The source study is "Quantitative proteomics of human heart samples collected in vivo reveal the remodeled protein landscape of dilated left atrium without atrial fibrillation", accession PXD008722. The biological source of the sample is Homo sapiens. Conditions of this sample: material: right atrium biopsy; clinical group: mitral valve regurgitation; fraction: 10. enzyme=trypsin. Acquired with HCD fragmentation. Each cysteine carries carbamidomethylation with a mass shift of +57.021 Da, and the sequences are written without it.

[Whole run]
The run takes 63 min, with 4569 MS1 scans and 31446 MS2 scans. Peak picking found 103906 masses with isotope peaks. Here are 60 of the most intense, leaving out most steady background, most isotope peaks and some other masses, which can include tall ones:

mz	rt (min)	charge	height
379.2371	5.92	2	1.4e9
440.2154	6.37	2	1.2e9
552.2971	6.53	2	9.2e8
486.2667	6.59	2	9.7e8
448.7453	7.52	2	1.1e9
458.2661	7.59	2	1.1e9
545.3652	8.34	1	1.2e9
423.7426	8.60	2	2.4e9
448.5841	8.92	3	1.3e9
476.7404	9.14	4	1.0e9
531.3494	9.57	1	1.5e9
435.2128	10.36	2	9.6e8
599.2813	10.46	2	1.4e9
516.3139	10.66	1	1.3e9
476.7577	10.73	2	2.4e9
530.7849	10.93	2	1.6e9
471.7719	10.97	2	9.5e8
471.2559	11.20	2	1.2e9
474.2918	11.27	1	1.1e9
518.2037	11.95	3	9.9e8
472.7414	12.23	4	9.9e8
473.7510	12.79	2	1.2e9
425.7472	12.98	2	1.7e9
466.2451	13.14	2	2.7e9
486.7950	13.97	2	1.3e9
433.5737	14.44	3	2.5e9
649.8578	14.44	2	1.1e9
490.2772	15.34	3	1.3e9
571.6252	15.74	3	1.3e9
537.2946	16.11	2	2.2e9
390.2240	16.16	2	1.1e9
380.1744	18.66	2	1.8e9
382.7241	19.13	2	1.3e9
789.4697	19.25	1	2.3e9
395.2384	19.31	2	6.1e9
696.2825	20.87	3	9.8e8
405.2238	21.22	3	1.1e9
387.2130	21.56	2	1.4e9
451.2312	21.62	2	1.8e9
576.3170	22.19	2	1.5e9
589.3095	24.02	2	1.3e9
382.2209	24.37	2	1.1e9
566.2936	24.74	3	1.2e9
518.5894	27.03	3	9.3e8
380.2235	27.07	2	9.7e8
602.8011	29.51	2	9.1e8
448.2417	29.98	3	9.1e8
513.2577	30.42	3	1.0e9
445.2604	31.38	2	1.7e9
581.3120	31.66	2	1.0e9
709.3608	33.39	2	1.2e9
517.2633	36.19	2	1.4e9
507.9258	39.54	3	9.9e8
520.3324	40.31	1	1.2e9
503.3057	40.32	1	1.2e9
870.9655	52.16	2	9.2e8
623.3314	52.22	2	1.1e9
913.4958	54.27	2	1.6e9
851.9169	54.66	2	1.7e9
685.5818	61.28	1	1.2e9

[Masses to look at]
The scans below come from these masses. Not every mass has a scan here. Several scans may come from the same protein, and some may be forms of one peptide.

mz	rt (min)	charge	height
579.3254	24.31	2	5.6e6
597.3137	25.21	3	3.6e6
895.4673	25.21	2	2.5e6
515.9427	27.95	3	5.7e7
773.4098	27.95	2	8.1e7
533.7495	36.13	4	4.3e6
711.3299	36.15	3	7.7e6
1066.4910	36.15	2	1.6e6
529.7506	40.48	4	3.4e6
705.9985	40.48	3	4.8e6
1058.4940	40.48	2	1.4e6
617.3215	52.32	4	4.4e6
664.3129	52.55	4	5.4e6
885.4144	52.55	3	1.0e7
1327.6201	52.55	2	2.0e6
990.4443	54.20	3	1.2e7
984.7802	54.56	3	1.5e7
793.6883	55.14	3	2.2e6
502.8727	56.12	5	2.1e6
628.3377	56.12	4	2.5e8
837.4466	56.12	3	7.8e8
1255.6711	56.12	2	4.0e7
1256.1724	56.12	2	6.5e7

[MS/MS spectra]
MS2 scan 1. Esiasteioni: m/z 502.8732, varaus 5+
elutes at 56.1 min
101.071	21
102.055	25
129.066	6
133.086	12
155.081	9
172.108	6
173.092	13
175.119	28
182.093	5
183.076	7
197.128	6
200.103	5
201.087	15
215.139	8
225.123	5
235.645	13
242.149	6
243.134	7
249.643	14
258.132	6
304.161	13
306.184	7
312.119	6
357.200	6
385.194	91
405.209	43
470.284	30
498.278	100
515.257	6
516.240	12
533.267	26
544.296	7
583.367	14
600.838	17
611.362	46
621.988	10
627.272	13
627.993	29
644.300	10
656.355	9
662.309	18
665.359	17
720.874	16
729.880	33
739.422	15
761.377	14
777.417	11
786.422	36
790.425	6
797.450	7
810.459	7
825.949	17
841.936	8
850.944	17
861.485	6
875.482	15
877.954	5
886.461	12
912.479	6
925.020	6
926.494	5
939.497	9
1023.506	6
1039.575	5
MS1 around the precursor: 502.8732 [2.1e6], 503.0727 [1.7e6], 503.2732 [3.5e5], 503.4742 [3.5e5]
Annotation: 175.119 -> y1 +R; 304.161 -> y2 +E; 405.209 -> y3 +T; 533.267 -> y4 +Q; 662.309 -> y5 +E; 761.377 -> y6 +V; 544.296 -> y9++ +RAV; 600.838 -> y10++ +L; 665.359 -> y11++ +E; 729.880 -> y12++ +E; 786.422 -> y13++ +L; 850.944 -> y14++ +E; 886.461 -> y15++ +A; 385.194 -> b3 +RNN; 498.278 -> b4 +L; 249.643 -> b4++; 611.362 -> b5 +L; 306.184 -> b5++; 739.422 -> b6 +Q; 810.459 -> b7 +A; 939.497 -> b8 +E; 790.425 -> b13++; 825.949 -> b14++ +A; 875.482 -> b15++ +V; 925.020 -> b16++ +V; 515.257 -> y4-H2O; 516.240 -> y4-NH3; 258.132 -> y4-H2O++; 644.300 -> y5-H2O; 656.355 -> y11-H2O++; 720.874 -> y12-H2O++; 777.417 -> y13-H2O++; 841.936 -> y14-H2O++; 877.954 -> y15-NH3++; 357.200 -> a3; 470.284 -> a4; 583.367 -> a5; 172.108 -> int(QA-CO); 173.092 -> int(AE-CO); 183.076 -> int(AE-H2O); 200.103 -> int(QA); 201.087 -> int(AE); 215.139 -> int(EL-CO); 225.123 -> int(EL-H2O); 242.149 -> int(LQ); 243.134 -> int(EL); 101.071 -> immonium Q; 102.055 -> immonium E
ID: RNNLLQAELEELRAVVEQTER 99%
From: Myosin-6 (MYH6, P13533) (or a close relative)

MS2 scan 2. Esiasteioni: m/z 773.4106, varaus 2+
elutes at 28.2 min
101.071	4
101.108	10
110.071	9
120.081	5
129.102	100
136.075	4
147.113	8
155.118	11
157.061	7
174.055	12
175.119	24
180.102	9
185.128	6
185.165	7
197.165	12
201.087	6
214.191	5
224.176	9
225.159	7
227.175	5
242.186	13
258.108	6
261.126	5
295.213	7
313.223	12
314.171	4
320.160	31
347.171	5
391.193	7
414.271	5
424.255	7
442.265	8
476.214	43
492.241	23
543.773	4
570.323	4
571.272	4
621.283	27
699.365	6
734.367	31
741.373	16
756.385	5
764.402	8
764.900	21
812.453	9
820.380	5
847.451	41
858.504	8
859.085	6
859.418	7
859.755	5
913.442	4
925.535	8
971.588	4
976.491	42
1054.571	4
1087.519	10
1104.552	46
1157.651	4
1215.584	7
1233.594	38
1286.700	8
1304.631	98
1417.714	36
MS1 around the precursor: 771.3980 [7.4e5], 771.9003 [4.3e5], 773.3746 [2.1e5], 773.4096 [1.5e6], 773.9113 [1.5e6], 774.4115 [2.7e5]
Annotation: 175.119 -> y1 +R; 391.193 -> y3 +SE; 492.241 -> y4 +T; 621.283 -> y5 +E; 734.367 -> y6 +I; 847.451 -> y7 +L; 976.491 -> y8 +E; 1104.552 -> y9 +Q; 1233.594 -> y10 +E; 1304.631 -> y11 +A; 1417.714 -> y12 +L; 242.186 -> b2 +KL; 313.223 -> b3 +A; 442.265 -> b4 +E; 570.323 -> b5 +Q; 699.365 -> b6 +E; 812.453 -> b7 +L; 925.535 -> b8 +I; 1054.571 -> b9 +E; 1087.519 -> y9-NH3; 543.773 -> y9-H2O++; 1215.584 -> y10-H2O; 224.176 -> b2-H2O; 225.159 -> b2-NH3; 295.213 -> b3-H2O; 424.255 -> b4-H2O; 101.108 -> a1; 214.191 -> a2; 414.271 -> a4; 764.402 -> precursor-H2O++; 764.900 -> precursor-NH3++; 185.128 -> int(LA); 201.087 -> int(AE); 227.175 -> int(LI); 258.108 -> int(EQ); 314.171 -> int(LAE); 101.071 -> immonium Q
ID: KLAEQELIETSER 99%
From: Myosin-6 (MYH6, P13533) (or a close relative)

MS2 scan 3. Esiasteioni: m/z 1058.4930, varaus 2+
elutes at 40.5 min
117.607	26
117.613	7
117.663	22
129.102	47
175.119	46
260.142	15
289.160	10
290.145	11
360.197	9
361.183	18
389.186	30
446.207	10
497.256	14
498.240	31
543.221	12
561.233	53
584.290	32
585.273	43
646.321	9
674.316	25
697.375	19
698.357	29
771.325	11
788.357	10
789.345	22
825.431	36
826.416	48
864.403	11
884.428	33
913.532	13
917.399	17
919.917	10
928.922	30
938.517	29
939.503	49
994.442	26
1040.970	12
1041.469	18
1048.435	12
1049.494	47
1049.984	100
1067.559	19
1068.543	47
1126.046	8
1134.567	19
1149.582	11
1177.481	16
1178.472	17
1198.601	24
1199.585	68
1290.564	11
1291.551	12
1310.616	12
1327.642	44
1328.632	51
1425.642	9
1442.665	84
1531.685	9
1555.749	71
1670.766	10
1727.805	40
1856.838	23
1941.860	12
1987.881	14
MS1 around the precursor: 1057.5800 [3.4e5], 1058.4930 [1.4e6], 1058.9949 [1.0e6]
Annotation: 175.119 -> y1 +R; 290.145 -> y2 +N(+0.98); 361.183 -> y3 +A; 498.240 -> y4 +H; 585.273 -> y5 +S; 698.357 -> y6 +L; 826.416 -> y7 +Q; 939.503 -> y8 +I; 1068.543 -> y9 +E; 1199.585 -> y10 +M; 1328.632 -> y11 +E; 1442.665 -> y12 +N; 1555.749 -> y13 +L; 1670.766 -> y14 +D; 1727.805 -> y15 +G; 864.403 -> y15++; 1856.838 -> y16 +E; 928.922 -> y16++; 1987.881 -> y17 +M; 994.442 -> y17++; 260.142 -> b2 +KM; 389.186 -> b3 +E; 446.207 -> b4 +G; 561.233 -> b5 +D; 674.316 -> b6 +L; 788.357 -> b7 +N; 917.399 -> b8 +E; 1048.435 -> b9 +M; 1177.481 -> b10 +E; 1290.564 -> b11 +I; 1941.860 -> b17; 1310.616 -> y11-H2O; 1425.642 -> y12-NH3; 919.917 -> y16-H2O++; 543.221 -> b5-H2O; 771.325 -> b7-NH3; 646.321 -> a6; 1049.494 -> precursor-H2O++; 1049.984 -> precursor-NH3++
ID: KMEGDLNEMEIQLSHAN(+0.98)R 98%
From: Myosin-6 (MYH6, P13533) (or a close relative)

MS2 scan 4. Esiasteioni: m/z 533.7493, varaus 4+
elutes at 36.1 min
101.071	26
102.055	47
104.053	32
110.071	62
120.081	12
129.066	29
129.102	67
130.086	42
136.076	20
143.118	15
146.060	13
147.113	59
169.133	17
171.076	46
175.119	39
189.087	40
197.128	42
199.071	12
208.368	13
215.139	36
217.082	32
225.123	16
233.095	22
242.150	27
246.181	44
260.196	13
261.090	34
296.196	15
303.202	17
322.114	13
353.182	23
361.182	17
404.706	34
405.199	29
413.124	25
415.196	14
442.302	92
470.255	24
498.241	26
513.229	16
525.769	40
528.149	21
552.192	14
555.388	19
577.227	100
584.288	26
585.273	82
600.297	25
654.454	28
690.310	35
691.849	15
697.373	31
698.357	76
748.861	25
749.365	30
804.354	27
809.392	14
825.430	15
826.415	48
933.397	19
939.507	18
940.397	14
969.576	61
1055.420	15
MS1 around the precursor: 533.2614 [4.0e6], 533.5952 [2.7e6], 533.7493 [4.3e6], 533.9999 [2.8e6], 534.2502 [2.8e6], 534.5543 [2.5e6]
Against scan 3, this peptide measures about 16.00 Da heavier. Shared peaks include scan 3's y1, y3, y4, y5, y6, y7 and y8. Moved by the same mass: that scan's b5 to 577.227, b6 to 690.310, b7 to 804.354, b8 to 933.397.
Annotation: 175.119 -> y1 +R; 361.182 -> y3 +AN(+0.98); 498.241 -> y4 +H; 585.273 -> y5 +S; 698.357 -> y6 +L; 826.415 -> y7 +Q; 939.507 -> y8 +I; 470.255 -> y8++; 600.297 -> y10++ +ME; 577.227 -> b5; 690.310 -> b6 +L; 804.354 -> b7 +N; 933.397 -> b8 +E; 809.392 -> y7-NH3; 404.706 -> y7-H2O++; 405.199 -> y7-NH3++; 525.769 -> y9-H2O++; 513.229 -> b5-CH4SO; 101.071 -> immonium Q; 102.055 -> immonium E; 104.053 -> immonium M; 110.071 -> immonium H
ID: KM(+15.99)EGDLNEMEIQLSHAN(+0.98)R 98%
From: Myosin-6 (MYH6, P13533) (or a close relative)

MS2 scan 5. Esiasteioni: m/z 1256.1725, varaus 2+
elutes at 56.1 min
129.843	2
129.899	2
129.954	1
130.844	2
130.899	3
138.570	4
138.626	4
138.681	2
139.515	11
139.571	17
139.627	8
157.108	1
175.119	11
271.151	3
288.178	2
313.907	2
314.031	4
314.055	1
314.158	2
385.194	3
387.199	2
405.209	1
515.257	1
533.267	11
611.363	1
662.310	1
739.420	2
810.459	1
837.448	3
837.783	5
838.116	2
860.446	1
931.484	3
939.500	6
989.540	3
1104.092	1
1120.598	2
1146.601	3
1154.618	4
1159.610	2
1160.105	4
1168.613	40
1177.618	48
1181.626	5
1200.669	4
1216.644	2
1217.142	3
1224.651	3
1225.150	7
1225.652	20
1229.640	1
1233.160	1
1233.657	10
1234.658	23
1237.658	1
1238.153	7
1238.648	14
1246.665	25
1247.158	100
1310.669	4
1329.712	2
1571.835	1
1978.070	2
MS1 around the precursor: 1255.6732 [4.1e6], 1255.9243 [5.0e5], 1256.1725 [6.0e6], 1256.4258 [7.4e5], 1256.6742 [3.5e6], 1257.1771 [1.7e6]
Annotation: 175.119 -> y1 +R; 405.209 -> y3 +TE; 533.267 -> y4 +Q; 662.310 -> y5 +E; 860.446 -> y7 +VV; 931.484 -> y8 +A; 1200.669 -> y10 +LR; 1329.712 -> y11 +E; 1571.835 -> y13 +LE; 1120.598 -> y19++; 1177.618 -> y20++ +N; 271.151 -> b2 +RN; 385.194 -> b3 +N; 611.363 -> b5 +LL; 739.420 -> b6 +Q; 810.459 -> b7 +A; 939.500 -> b8 +E; 1181.626 -> b10 +LE; 1310.669 -> b11 +E; 1978.070 -> b17; 989.540 -> b17++; 1104.092 -> b19++ +QT; 1168.613 -> b20++ +E; 157.108 -> y1-H2O; 387.199 -> y3-H2O; 515.257 -> y4-H2O; 1159.610 -> b20-H2O++; 1160.105 -> b20-NH3++; 1246.665 -> precursor-H2O++; 1247.158 -> precursor-NH3++
ID: RNNLLQAELEELRAVVEQTER as its M+1 isotope 99%
From: Myosin-6 (MYH6, P13533) (or a close relative)

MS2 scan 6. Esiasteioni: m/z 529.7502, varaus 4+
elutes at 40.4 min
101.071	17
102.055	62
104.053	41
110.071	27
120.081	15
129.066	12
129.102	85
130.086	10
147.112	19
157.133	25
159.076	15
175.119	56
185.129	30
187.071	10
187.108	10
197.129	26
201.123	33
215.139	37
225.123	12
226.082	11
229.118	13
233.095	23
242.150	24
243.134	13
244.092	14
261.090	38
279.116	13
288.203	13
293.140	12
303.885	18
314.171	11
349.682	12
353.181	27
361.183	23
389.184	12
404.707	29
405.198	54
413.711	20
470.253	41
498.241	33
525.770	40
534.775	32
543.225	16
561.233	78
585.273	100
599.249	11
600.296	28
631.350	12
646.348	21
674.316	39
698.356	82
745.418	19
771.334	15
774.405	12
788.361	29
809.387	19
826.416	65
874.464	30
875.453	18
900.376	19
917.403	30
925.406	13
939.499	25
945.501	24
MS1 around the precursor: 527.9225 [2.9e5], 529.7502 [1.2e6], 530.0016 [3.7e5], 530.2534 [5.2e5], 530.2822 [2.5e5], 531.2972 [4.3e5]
Same neutral mass as scan 3, in a different charge state and at about the same time. The peaks in common include scan 3's b8, y1, y3, y4, y5, y6, y7 and y8.
Annotation: 175.119 -> y1 +R; 361.183 -> y3 +AN(+0.98); 498.241 -> y4 +H; 585.273 -> y5 +S; 293.140 -> y5++; 698.356 -> y6 +L; 349.682 -> y6++; 826.416 -> y7 +Q; 413.711 -> y7++; 939.499 -> y8 +I; 470.253 -> y8++; 534.775 -> y9++ +E; 600.296 -> y10++ +M; 389.184 -> b3 +KME; 561.233 -> b5 +GD; 674.316 -> b6 +L; 788.361 -> b7 +N; 917.403 -> b8 +E; 809.387 -> y7-NH3; 404.707 -> y7-H2O++; 405.198 -> y7-NH3++; 525.770 -> y9-H2O++; 543.225 -> b5-H2O; 771.334 -> b7-NH3; 900.376 -> b8-NH3; 159.076 -> int(EG-CO); 187.071 -> int(EG); 201.123 -> int(LS); 215.139 -> int(EI-CO); 225.123 -> int(EI-H2O); 226.082 -> int(NE-H2O); 229.118 -> int(DL); 233.095 -> int(ME-CO); 242.150 -> int(IQ); 243.134 -> int(EI); 244.092 -> int(NE); 261.090 -> int(ME); 101.071 -> immonium Q; 102.055 -> immonium E; 104.053 -> immonium M; 110.071 -> immonium H
ID: KMEGDLNEMEIQLSHAN(+0.98)R 98%
From: Myosin-6 (MYH6, P13533) (or a close relative)

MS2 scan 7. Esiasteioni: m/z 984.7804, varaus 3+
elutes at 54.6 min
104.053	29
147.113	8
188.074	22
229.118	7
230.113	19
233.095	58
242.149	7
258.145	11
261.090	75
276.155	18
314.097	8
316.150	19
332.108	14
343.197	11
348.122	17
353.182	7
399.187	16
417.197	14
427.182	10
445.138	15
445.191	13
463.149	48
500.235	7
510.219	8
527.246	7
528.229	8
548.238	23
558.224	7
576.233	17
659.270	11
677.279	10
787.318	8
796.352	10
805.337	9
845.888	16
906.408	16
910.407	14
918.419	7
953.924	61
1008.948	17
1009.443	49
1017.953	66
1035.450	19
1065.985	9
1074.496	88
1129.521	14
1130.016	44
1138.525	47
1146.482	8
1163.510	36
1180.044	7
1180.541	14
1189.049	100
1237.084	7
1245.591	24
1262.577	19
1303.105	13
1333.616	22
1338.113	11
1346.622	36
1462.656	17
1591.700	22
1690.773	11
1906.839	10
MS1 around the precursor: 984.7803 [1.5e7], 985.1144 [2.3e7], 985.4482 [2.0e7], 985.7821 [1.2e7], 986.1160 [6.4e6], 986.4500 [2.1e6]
Annotation: 147.113 -> y1 +K; 276.155 -> y2 +E; 906.408 -> y7; 1035.450 -> y8 +E; 1163.510 -> y9 +Q; 1333.616 -> y11 +AV; 1462.656 -> y12 +E; 1591.700 -> y13 +E; 796.352 -> y13++; 845.888 -> y14++ +V; 910.407 -> y15++ +E; 1906.839 -> y16 +S; 953.924 -> y16++; 1017.953 -> y17++ +Q; 1074.496 -> y18++ +L; 1138.525 -> y19++ +Q; 1189.049 -> y20++ +T; 1245.591 -> y21++ +L; 1303.105 -> y22++ +D; 1346.622 -> y23++ +S; 261.090 -> b2 +ME; 348.122 -> b3 +S; 463.149 -> b4 +D; 576.233 -> b5 +L; 677.279 -> b6 +T; 805.337 -> b7 +Q; 918.419 -> b8 +L; 258.145 -> y2-H2O; 445.191 -> y7-NH3++; 1146.482 -> y9-NH3; 1008.948 -> y17-H2O++; 1009.443 -> y17-NH3++; 1065.985 -> y18-NH3++; 1129.521 -> y19-H2O++; 1130.016 -> y19-NH3++; 1180.044 -> y20-H2O++; 1180.541 -> y20-NH3++; 1237.084 -> y21-NH3++; 1338.113 -> y23-NH3++; 445.138 -> b4-H2O; 558.224 -> b5-H2O; 659.270 -> b6-H2O; 233.095 -> a2; 548.238 -> a5; 229.118 -> int(DL); 230.113 -> int(TQ); 242.149 -> int(QL); 314.097 -> int(ESD-H2O); 316.150 -> int(SDL); 332.108 -> int(ESD); 343.197 -> int(LTQ); 417.197 -> int(SDLT); 104.053 -> immonium M
ID: MESDLTQLQSEVEEAVQECRNAEEK 99%
From: Myosin-6 (MYH6, P13533)

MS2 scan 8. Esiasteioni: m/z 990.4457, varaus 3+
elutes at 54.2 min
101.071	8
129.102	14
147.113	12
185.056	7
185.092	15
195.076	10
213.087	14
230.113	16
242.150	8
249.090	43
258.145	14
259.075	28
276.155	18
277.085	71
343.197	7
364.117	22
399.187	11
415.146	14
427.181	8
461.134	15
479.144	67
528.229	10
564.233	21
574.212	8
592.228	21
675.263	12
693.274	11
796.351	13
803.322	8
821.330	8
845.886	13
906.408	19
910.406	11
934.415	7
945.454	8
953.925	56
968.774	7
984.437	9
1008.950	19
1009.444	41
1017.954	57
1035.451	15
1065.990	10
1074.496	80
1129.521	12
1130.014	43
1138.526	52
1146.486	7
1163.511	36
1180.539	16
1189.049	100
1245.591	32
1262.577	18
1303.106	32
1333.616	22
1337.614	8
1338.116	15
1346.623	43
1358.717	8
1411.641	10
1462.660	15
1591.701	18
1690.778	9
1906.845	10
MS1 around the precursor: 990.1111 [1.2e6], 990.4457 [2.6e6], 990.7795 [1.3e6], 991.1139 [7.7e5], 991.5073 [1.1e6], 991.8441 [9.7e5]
Annotation: 147.113 -> y1 +K; 276.155 -> y2 +E; 906.408 -> y7; 1035.451 -> y8 +E; 1163.511 -> y9 +Q; 1262.577 -> y10 +V; 1333.616 -> y11 +A; 1462.660 -> y12 +E; 1591.701 -> y13 +E; 796.351 -> y13++; 1690.778 -> y14 +V; 845.886 -> y14++; 910.406 -> y15++ +E; 1906.845 -> y16 +S; 953.925 -> y16++; 1017.954 -> y17++ +Q; 1074.496 -> y18++ +L; 1138.526 -> y19++ +Q; 1189.049 -> y20++ +T; 1245.591 -> y21++ +L; 1303.106 -> y22++ +D; 1346.623 -> y23++ +S; 277.085 -> b2 +M(+15.99)E; 364.117 -> b3 +S; 479.144 -> b4 +D; 592.228 -> b5 +L; 693.274 -> b6 +T; 821.330 -> b7 +Q; 934.415 -> b8 +L; 129.102 -> y1-H2O; 258.145 -> y2-H2O; 1146.486 -> y9-NH3; 1008.950 -> y17-H2O++; 1009.444 -> y17-NH3++; 1065.990 -> y18-NH3++; 1129.521 -> y19-H2O++; 1130.014 -> y19-NH3++; 1180.539 -> y20-NH3++; 1337.614 -> y23-H2O++; 1338.116 -> y23-NH3++; 213.087 -> b2-CH4SO; 259.075 -> b2-H2O; 415.146 -> b4-CH4SO; 461.134 -> b4-H2O; 528.229 -> b5-CH4SO; 574.212 -> b5-H2O; 675.263 -> b6-H2O; 803.322 -> b7-H2O; 249.090 -> a2; 564.233 -> a5; 968.774 -> precursor-CH4SO+++; 984.437 -> precursor-NH3+++; 230.113 -> int(TQ); 242.150 -> int(QL); 343.197 -> int(LTQ); 101.071 -> immonium Q
ID: M(+15.99)ESDLTQLQSEVEEAVQECRNAEEK as its M+1 isotope 99%
From: Myosin-6 (MYH6, P13533)

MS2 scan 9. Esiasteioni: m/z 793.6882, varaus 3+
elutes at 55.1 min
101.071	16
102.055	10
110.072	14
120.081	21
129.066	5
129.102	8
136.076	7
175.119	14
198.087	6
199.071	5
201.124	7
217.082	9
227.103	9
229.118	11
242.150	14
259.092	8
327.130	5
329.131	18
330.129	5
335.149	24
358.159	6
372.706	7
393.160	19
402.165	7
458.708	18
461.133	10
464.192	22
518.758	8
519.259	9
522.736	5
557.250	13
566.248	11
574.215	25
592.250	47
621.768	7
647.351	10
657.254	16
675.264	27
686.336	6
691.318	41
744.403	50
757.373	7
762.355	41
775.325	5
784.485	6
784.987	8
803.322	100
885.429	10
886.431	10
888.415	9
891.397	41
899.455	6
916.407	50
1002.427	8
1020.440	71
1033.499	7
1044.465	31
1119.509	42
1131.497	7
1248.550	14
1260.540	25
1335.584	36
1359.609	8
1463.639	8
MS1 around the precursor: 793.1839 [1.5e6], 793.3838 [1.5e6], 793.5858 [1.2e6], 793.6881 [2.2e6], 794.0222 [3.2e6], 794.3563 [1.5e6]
Annotation: 175.119 -> y1 +R; 335.149 -> y2 +C; 464.192 -> y3 +E; 592.250 -> y4 +Q; 691.318 -> y5 +V; 762.355 -> y6 +A; 891.397 -> y7 +E; 1020.440 -> y8 +E; 1119.509 -> y9 +V; 1248.550 -> y10 +E; 1335.584 -> y11 +S; 1463.639 -> y12 +Q; 461.133 -> b4; 574.215 -> b5 +L; 675.264 -> b6 +T; 803.322 -> b7 +Q; 916.407 -> b8 +L; 1044.465 -> b9 +Q; 1131.497 -> b10 +S; 1260.540 -> b11 +E; 1359.609 -> b12 +V; 1002.427 -> y8-H2O; 657.254 -> b6-H2O; 775.325 -> a7; 888.415 -> a8; 199.071 -> int(ES-H2O); 201.124 -> int(EV-CO); 217.082 -> int(ES); 229.118 -> int(EV); 242.150 -> int(QL); 259.092 -> int(EE); 330.129 -> int(EEA); 358.159 -> int(EVE); 101.071 -> immonium Q; 102.055 -> immonium E
ID: M(+15.99)ESD(-18.01)LTQLQSEVEEAVQECR 65% / M(+15.99)E(-18.01)SDLTQLQSEVEEAVQECR 15% / M(+15.99)ES(-18.01)DLTQLQSEVEEAVQECR 10% / something unlisted 10%
From: Myosin-6 (MYH6, P13533)

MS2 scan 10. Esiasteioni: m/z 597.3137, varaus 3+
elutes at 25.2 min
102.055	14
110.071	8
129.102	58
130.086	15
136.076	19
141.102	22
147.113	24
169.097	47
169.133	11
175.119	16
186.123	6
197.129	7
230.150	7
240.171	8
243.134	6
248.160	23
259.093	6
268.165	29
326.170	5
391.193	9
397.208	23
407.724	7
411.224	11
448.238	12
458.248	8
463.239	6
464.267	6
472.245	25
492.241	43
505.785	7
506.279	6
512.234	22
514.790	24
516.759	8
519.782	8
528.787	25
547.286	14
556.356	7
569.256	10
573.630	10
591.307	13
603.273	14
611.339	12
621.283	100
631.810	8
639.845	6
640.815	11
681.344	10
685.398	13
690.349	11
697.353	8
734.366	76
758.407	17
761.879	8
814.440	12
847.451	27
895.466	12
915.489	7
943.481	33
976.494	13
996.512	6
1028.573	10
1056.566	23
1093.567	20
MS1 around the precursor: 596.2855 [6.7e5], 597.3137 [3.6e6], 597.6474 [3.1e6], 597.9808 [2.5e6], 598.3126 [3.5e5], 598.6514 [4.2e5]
Relative to scan 2, this peptide measures about 244.11 Da heavier. The peaks in common include that scan's y1, y3, y4, y5, y6, y7 and y8. Shifted by that mass: scan 2's b5 to 814.440 (b7 here), b6 to 943.481 (b8 here), b7 to 1056.566 (b9 here).
Annotation: 175.119 -> y1 +R; 391.193 -> y3 +SE; 492.241 -> y4 +T; 621.283 -> y5 +E; 734.366 -> y6 +I; 847.451 -> y7 +L; 976.494 -> y8 +E; 556.356 -> b5; 685.398 -> b6 +E; 814.440 -> b7 +Q(+0.98); 407.724 -> b7++; 943.481 -> b8 +E; 472.245 -> b8++; 1056.566 -> b9 +L; 528.787 -> b9++; 603.273 -> y5-H2O; 463.239 -> b8-H2O++; 519.782 -> b9-H2O++; 915.489 -> a8; 1028.573 -> a9; 591.307 -> precursor-H2O+++; 895.466 -> precursor++; 243.134 -> int(EL); 259.093 -> int(EQ(+0.98)); 102.055 -> immonium E
ID: SRKLAEQ(+0.98)ELIETSER 99%
From: Myosin-6 (MYH6, P13533) (or a close relative)

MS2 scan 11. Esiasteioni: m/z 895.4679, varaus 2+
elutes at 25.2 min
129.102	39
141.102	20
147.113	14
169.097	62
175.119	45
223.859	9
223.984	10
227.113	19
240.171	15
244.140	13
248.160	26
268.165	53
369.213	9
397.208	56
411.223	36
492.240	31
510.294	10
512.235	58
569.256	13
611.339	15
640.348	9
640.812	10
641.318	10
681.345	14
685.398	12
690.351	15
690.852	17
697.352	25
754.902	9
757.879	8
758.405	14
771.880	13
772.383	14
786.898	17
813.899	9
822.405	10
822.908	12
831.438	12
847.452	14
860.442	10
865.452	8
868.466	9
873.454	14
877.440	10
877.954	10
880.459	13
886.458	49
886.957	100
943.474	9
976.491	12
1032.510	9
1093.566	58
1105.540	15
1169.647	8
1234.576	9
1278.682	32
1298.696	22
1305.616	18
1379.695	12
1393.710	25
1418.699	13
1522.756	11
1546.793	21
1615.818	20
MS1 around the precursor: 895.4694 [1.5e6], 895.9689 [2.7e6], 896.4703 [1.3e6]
The same neutral mass as scan 10, at another charge and at about the same time. Recurring here: scan 10's b6, b8, y1, y4, y7 and y8.
Annotation: 175.119 -> y1 +R; 492.240 -> y4 +TSE; 847.452 -> y7 +LIE; 976.491 -> y8 +E; 1105.540 -> y9 +Q(+0.98); 1234.576 -> y10 +E; 1305.616 -> y11 +A; 1418.699 -> y12 +L; 1546.793 -> y13 +K; 244.140 -> b2 +SR; 685.398 -> b6; 943.474 -> b8 +Q(+0.98)E; 1169.647 -> b10 +LI; 1298.696 -> b11 +E; 1615.818 -> b14 +TSE; 227.113 -> b2-NH3; 886.458 -> precursor-H2O++; 886.957 -> precursor-NH3++
ID: SRKLAEQ(+0.98)ELIETSER 99%
From: Myosin-6 (MYH6, P13533) (or a close relative)

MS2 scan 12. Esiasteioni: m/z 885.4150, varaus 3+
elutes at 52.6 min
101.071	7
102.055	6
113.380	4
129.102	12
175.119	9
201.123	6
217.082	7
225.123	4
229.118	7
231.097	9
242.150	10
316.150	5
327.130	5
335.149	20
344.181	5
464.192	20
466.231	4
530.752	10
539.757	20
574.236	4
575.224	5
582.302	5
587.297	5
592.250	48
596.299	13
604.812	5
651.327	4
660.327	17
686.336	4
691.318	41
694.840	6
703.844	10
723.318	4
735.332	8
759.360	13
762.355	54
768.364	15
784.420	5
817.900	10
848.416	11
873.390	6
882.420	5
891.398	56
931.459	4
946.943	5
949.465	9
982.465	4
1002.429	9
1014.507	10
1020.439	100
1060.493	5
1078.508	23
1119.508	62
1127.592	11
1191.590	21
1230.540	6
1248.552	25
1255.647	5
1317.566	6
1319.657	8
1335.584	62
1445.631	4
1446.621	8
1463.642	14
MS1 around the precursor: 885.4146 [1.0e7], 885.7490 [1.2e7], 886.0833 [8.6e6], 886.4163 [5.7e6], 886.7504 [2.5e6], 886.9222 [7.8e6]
Annotation: 175.119 -> y1 +R; 335.149 -> y2 +C; 464.192 -> y3 +E; 592.250 -> y4 +Q; 691.318 -> y5 +V; 762.355 -> y6 +A; 891.398 -> y7 +E; 1020.439 -> y8 +E; 1119.508 -> y9 +V; 1248.552 -> y10 +E; 1335.584 -> y11 +S; 1463.642 -> y12 +Q; 129.102 -> b2++ +KK; 735.332 -> b6; 848.416 -> b7 +L; 949.465 -> b8 +T; 1078.508 -> b9 +Q(+0.98); 539.757 -> b9++; 1191.590 -> b10 +L; 596.299 -> b10++; 1319.657 -> b11 +Q; 660.327 -> b11++; 703.844 -> b12++ +S; 768.364 -> b13++ +E; 817.900 -> b14++ +V; 882.420 -> b15++ +E; 946.943 -> b16++ +E; 982.465 -> b17++ +A; 574.236 -> y4-H2O; 575.224 -> y4-NH3; 873.390 -> y7-H2O; 1002.429 -> y8-H2O; 1230.540 -> y10-H2O; 1317.566 -> y11-H2O; 1445.631 -> y12-H2O; 1446.621 -> y12-NH3; 723.318 -> y12-H2O++; 784.420 -> b7-CH4SO; 931.459 -> b8-H2O; 466.231 -> b8-H2O++; 1014.507 -> b9-CH4SO; 1060.493 -> b9-H2O; 530.752 -> b9-H2O++; 1127.592 -> b10-CH4SO; 587.297 -> b10-H2O++; 1255.647 -> b11-CH4SO; 651.327 -> b11-H2O++; 694.840 -> b12-H2O++; 759.360 -> b13-H2O++; 201.123 -> int(DL-CO); 217.082 -> int(ES); 229.118 -> int(DL); 231.097 -> int(TQ(+0.98)); 242.150 -> int(LQ); 316.150 -> int(SDL); 344.181 -> int(LTQ(+0.98)); 101.071 -> immonium Q; 102.055 -> immonium E
ID: KKM(+15.99)ESDLTQ(+0.98)LQSEVEEAVQECR 99%
From: Myosin-6 (MYH6, P13533)

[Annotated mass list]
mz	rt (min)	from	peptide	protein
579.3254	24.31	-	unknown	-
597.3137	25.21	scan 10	SRKLAEQ(+0.98)ELIETSER	MYH6 (or a close relative)
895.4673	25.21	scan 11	SRKLAEQ(+0.98)ELIETSER	MYH6 (or a close relative)
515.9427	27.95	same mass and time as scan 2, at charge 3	KLAEQELIETSER	MYH6 (or a close relative)
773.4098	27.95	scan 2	KLAEQELIETSER	MYH6 (or a close relative)
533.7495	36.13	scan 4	KM(+15.99)EGDLNEMEIQLSHAN(+0.98)R	MYH6 (or a close relative)
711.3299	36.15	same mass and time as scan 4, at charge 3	KM(+15.99)EGDLNEMEIQLSHAN(+0.98)R	MYH6 (or a close relative)
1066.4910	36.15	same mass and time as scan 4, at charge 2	KM(+15.99)EGDLNEMEIQLSHAN(+0.98)R	MYH6 (or a close relative)
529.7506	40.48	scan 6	KMEGDLNEMEIQLSHAN(+0.98)R	MYH6 (or a close relative)
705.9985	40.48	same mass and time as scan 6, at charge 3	KMEGDLNEMEIQLSHAN(+0.98)R	MYH6 (or a close relative)
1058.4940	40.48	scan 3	KMEGDLNEMEIQLSHAN(+0.98)R	MYH6 (or a close relative)
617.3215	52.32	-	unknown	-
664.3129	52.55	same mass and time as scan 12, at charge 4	KKM(+15.99)ESDLTQ(+0.98)LQSEVEEAVQECR	MYH6
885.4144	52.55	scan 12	KKM(+15.99)ESDLTQ(+0.98)LQSEVEEAVQECR	MYH6
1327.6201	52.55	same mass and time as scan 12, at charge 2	KKM(+15.99)ESDLTQ(+0.98)LQSEVEEAVQECR	MYH6
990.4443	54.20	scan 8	M(+15.99)ESDLTQLQSEVEEAVQECRNAEEK as its M+1 isotope	MYH6
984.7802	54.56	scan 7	MESDLTQLQSEVEEAVQECRNAEEK	MYH6
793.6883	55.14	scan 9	M(+15.99)ESD(-18.01)LTQLQSEVEEAVQECR (site uncertain)	MYH6
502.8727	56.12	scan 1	RNNLLQAELEELRAVVEQTER	MYH6 (or a close relative)
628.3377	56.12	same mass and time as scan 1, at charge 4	RNNLLQAELEELRAVVEQTER	MYH6 (or a close relative)
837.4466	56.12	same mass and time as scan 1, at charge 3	RNNLLQAELEELRAVVEQTER	MYH6 (or a close relative)
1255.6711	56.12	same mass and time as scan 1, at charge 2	RNNLLQAELEELRAVVEQTER	MYH6 (or a close relative)
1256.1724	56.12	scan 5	RNNLLQAELEELRAVVEQTER as its M+1 isotope	MYH6 (or a close relative)

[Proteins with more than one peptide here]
- Scans 1, 2, 3, 4, 5, 6, 7, 8, 9, 10, 11 and 12: 7 peptides of Myosin-6 (MYH6, P13533). These scans cover residues 1619-1636, 1679-1714 and 1730-1756 of its 1939 residues. 4 of the peptides could also come from a close relative.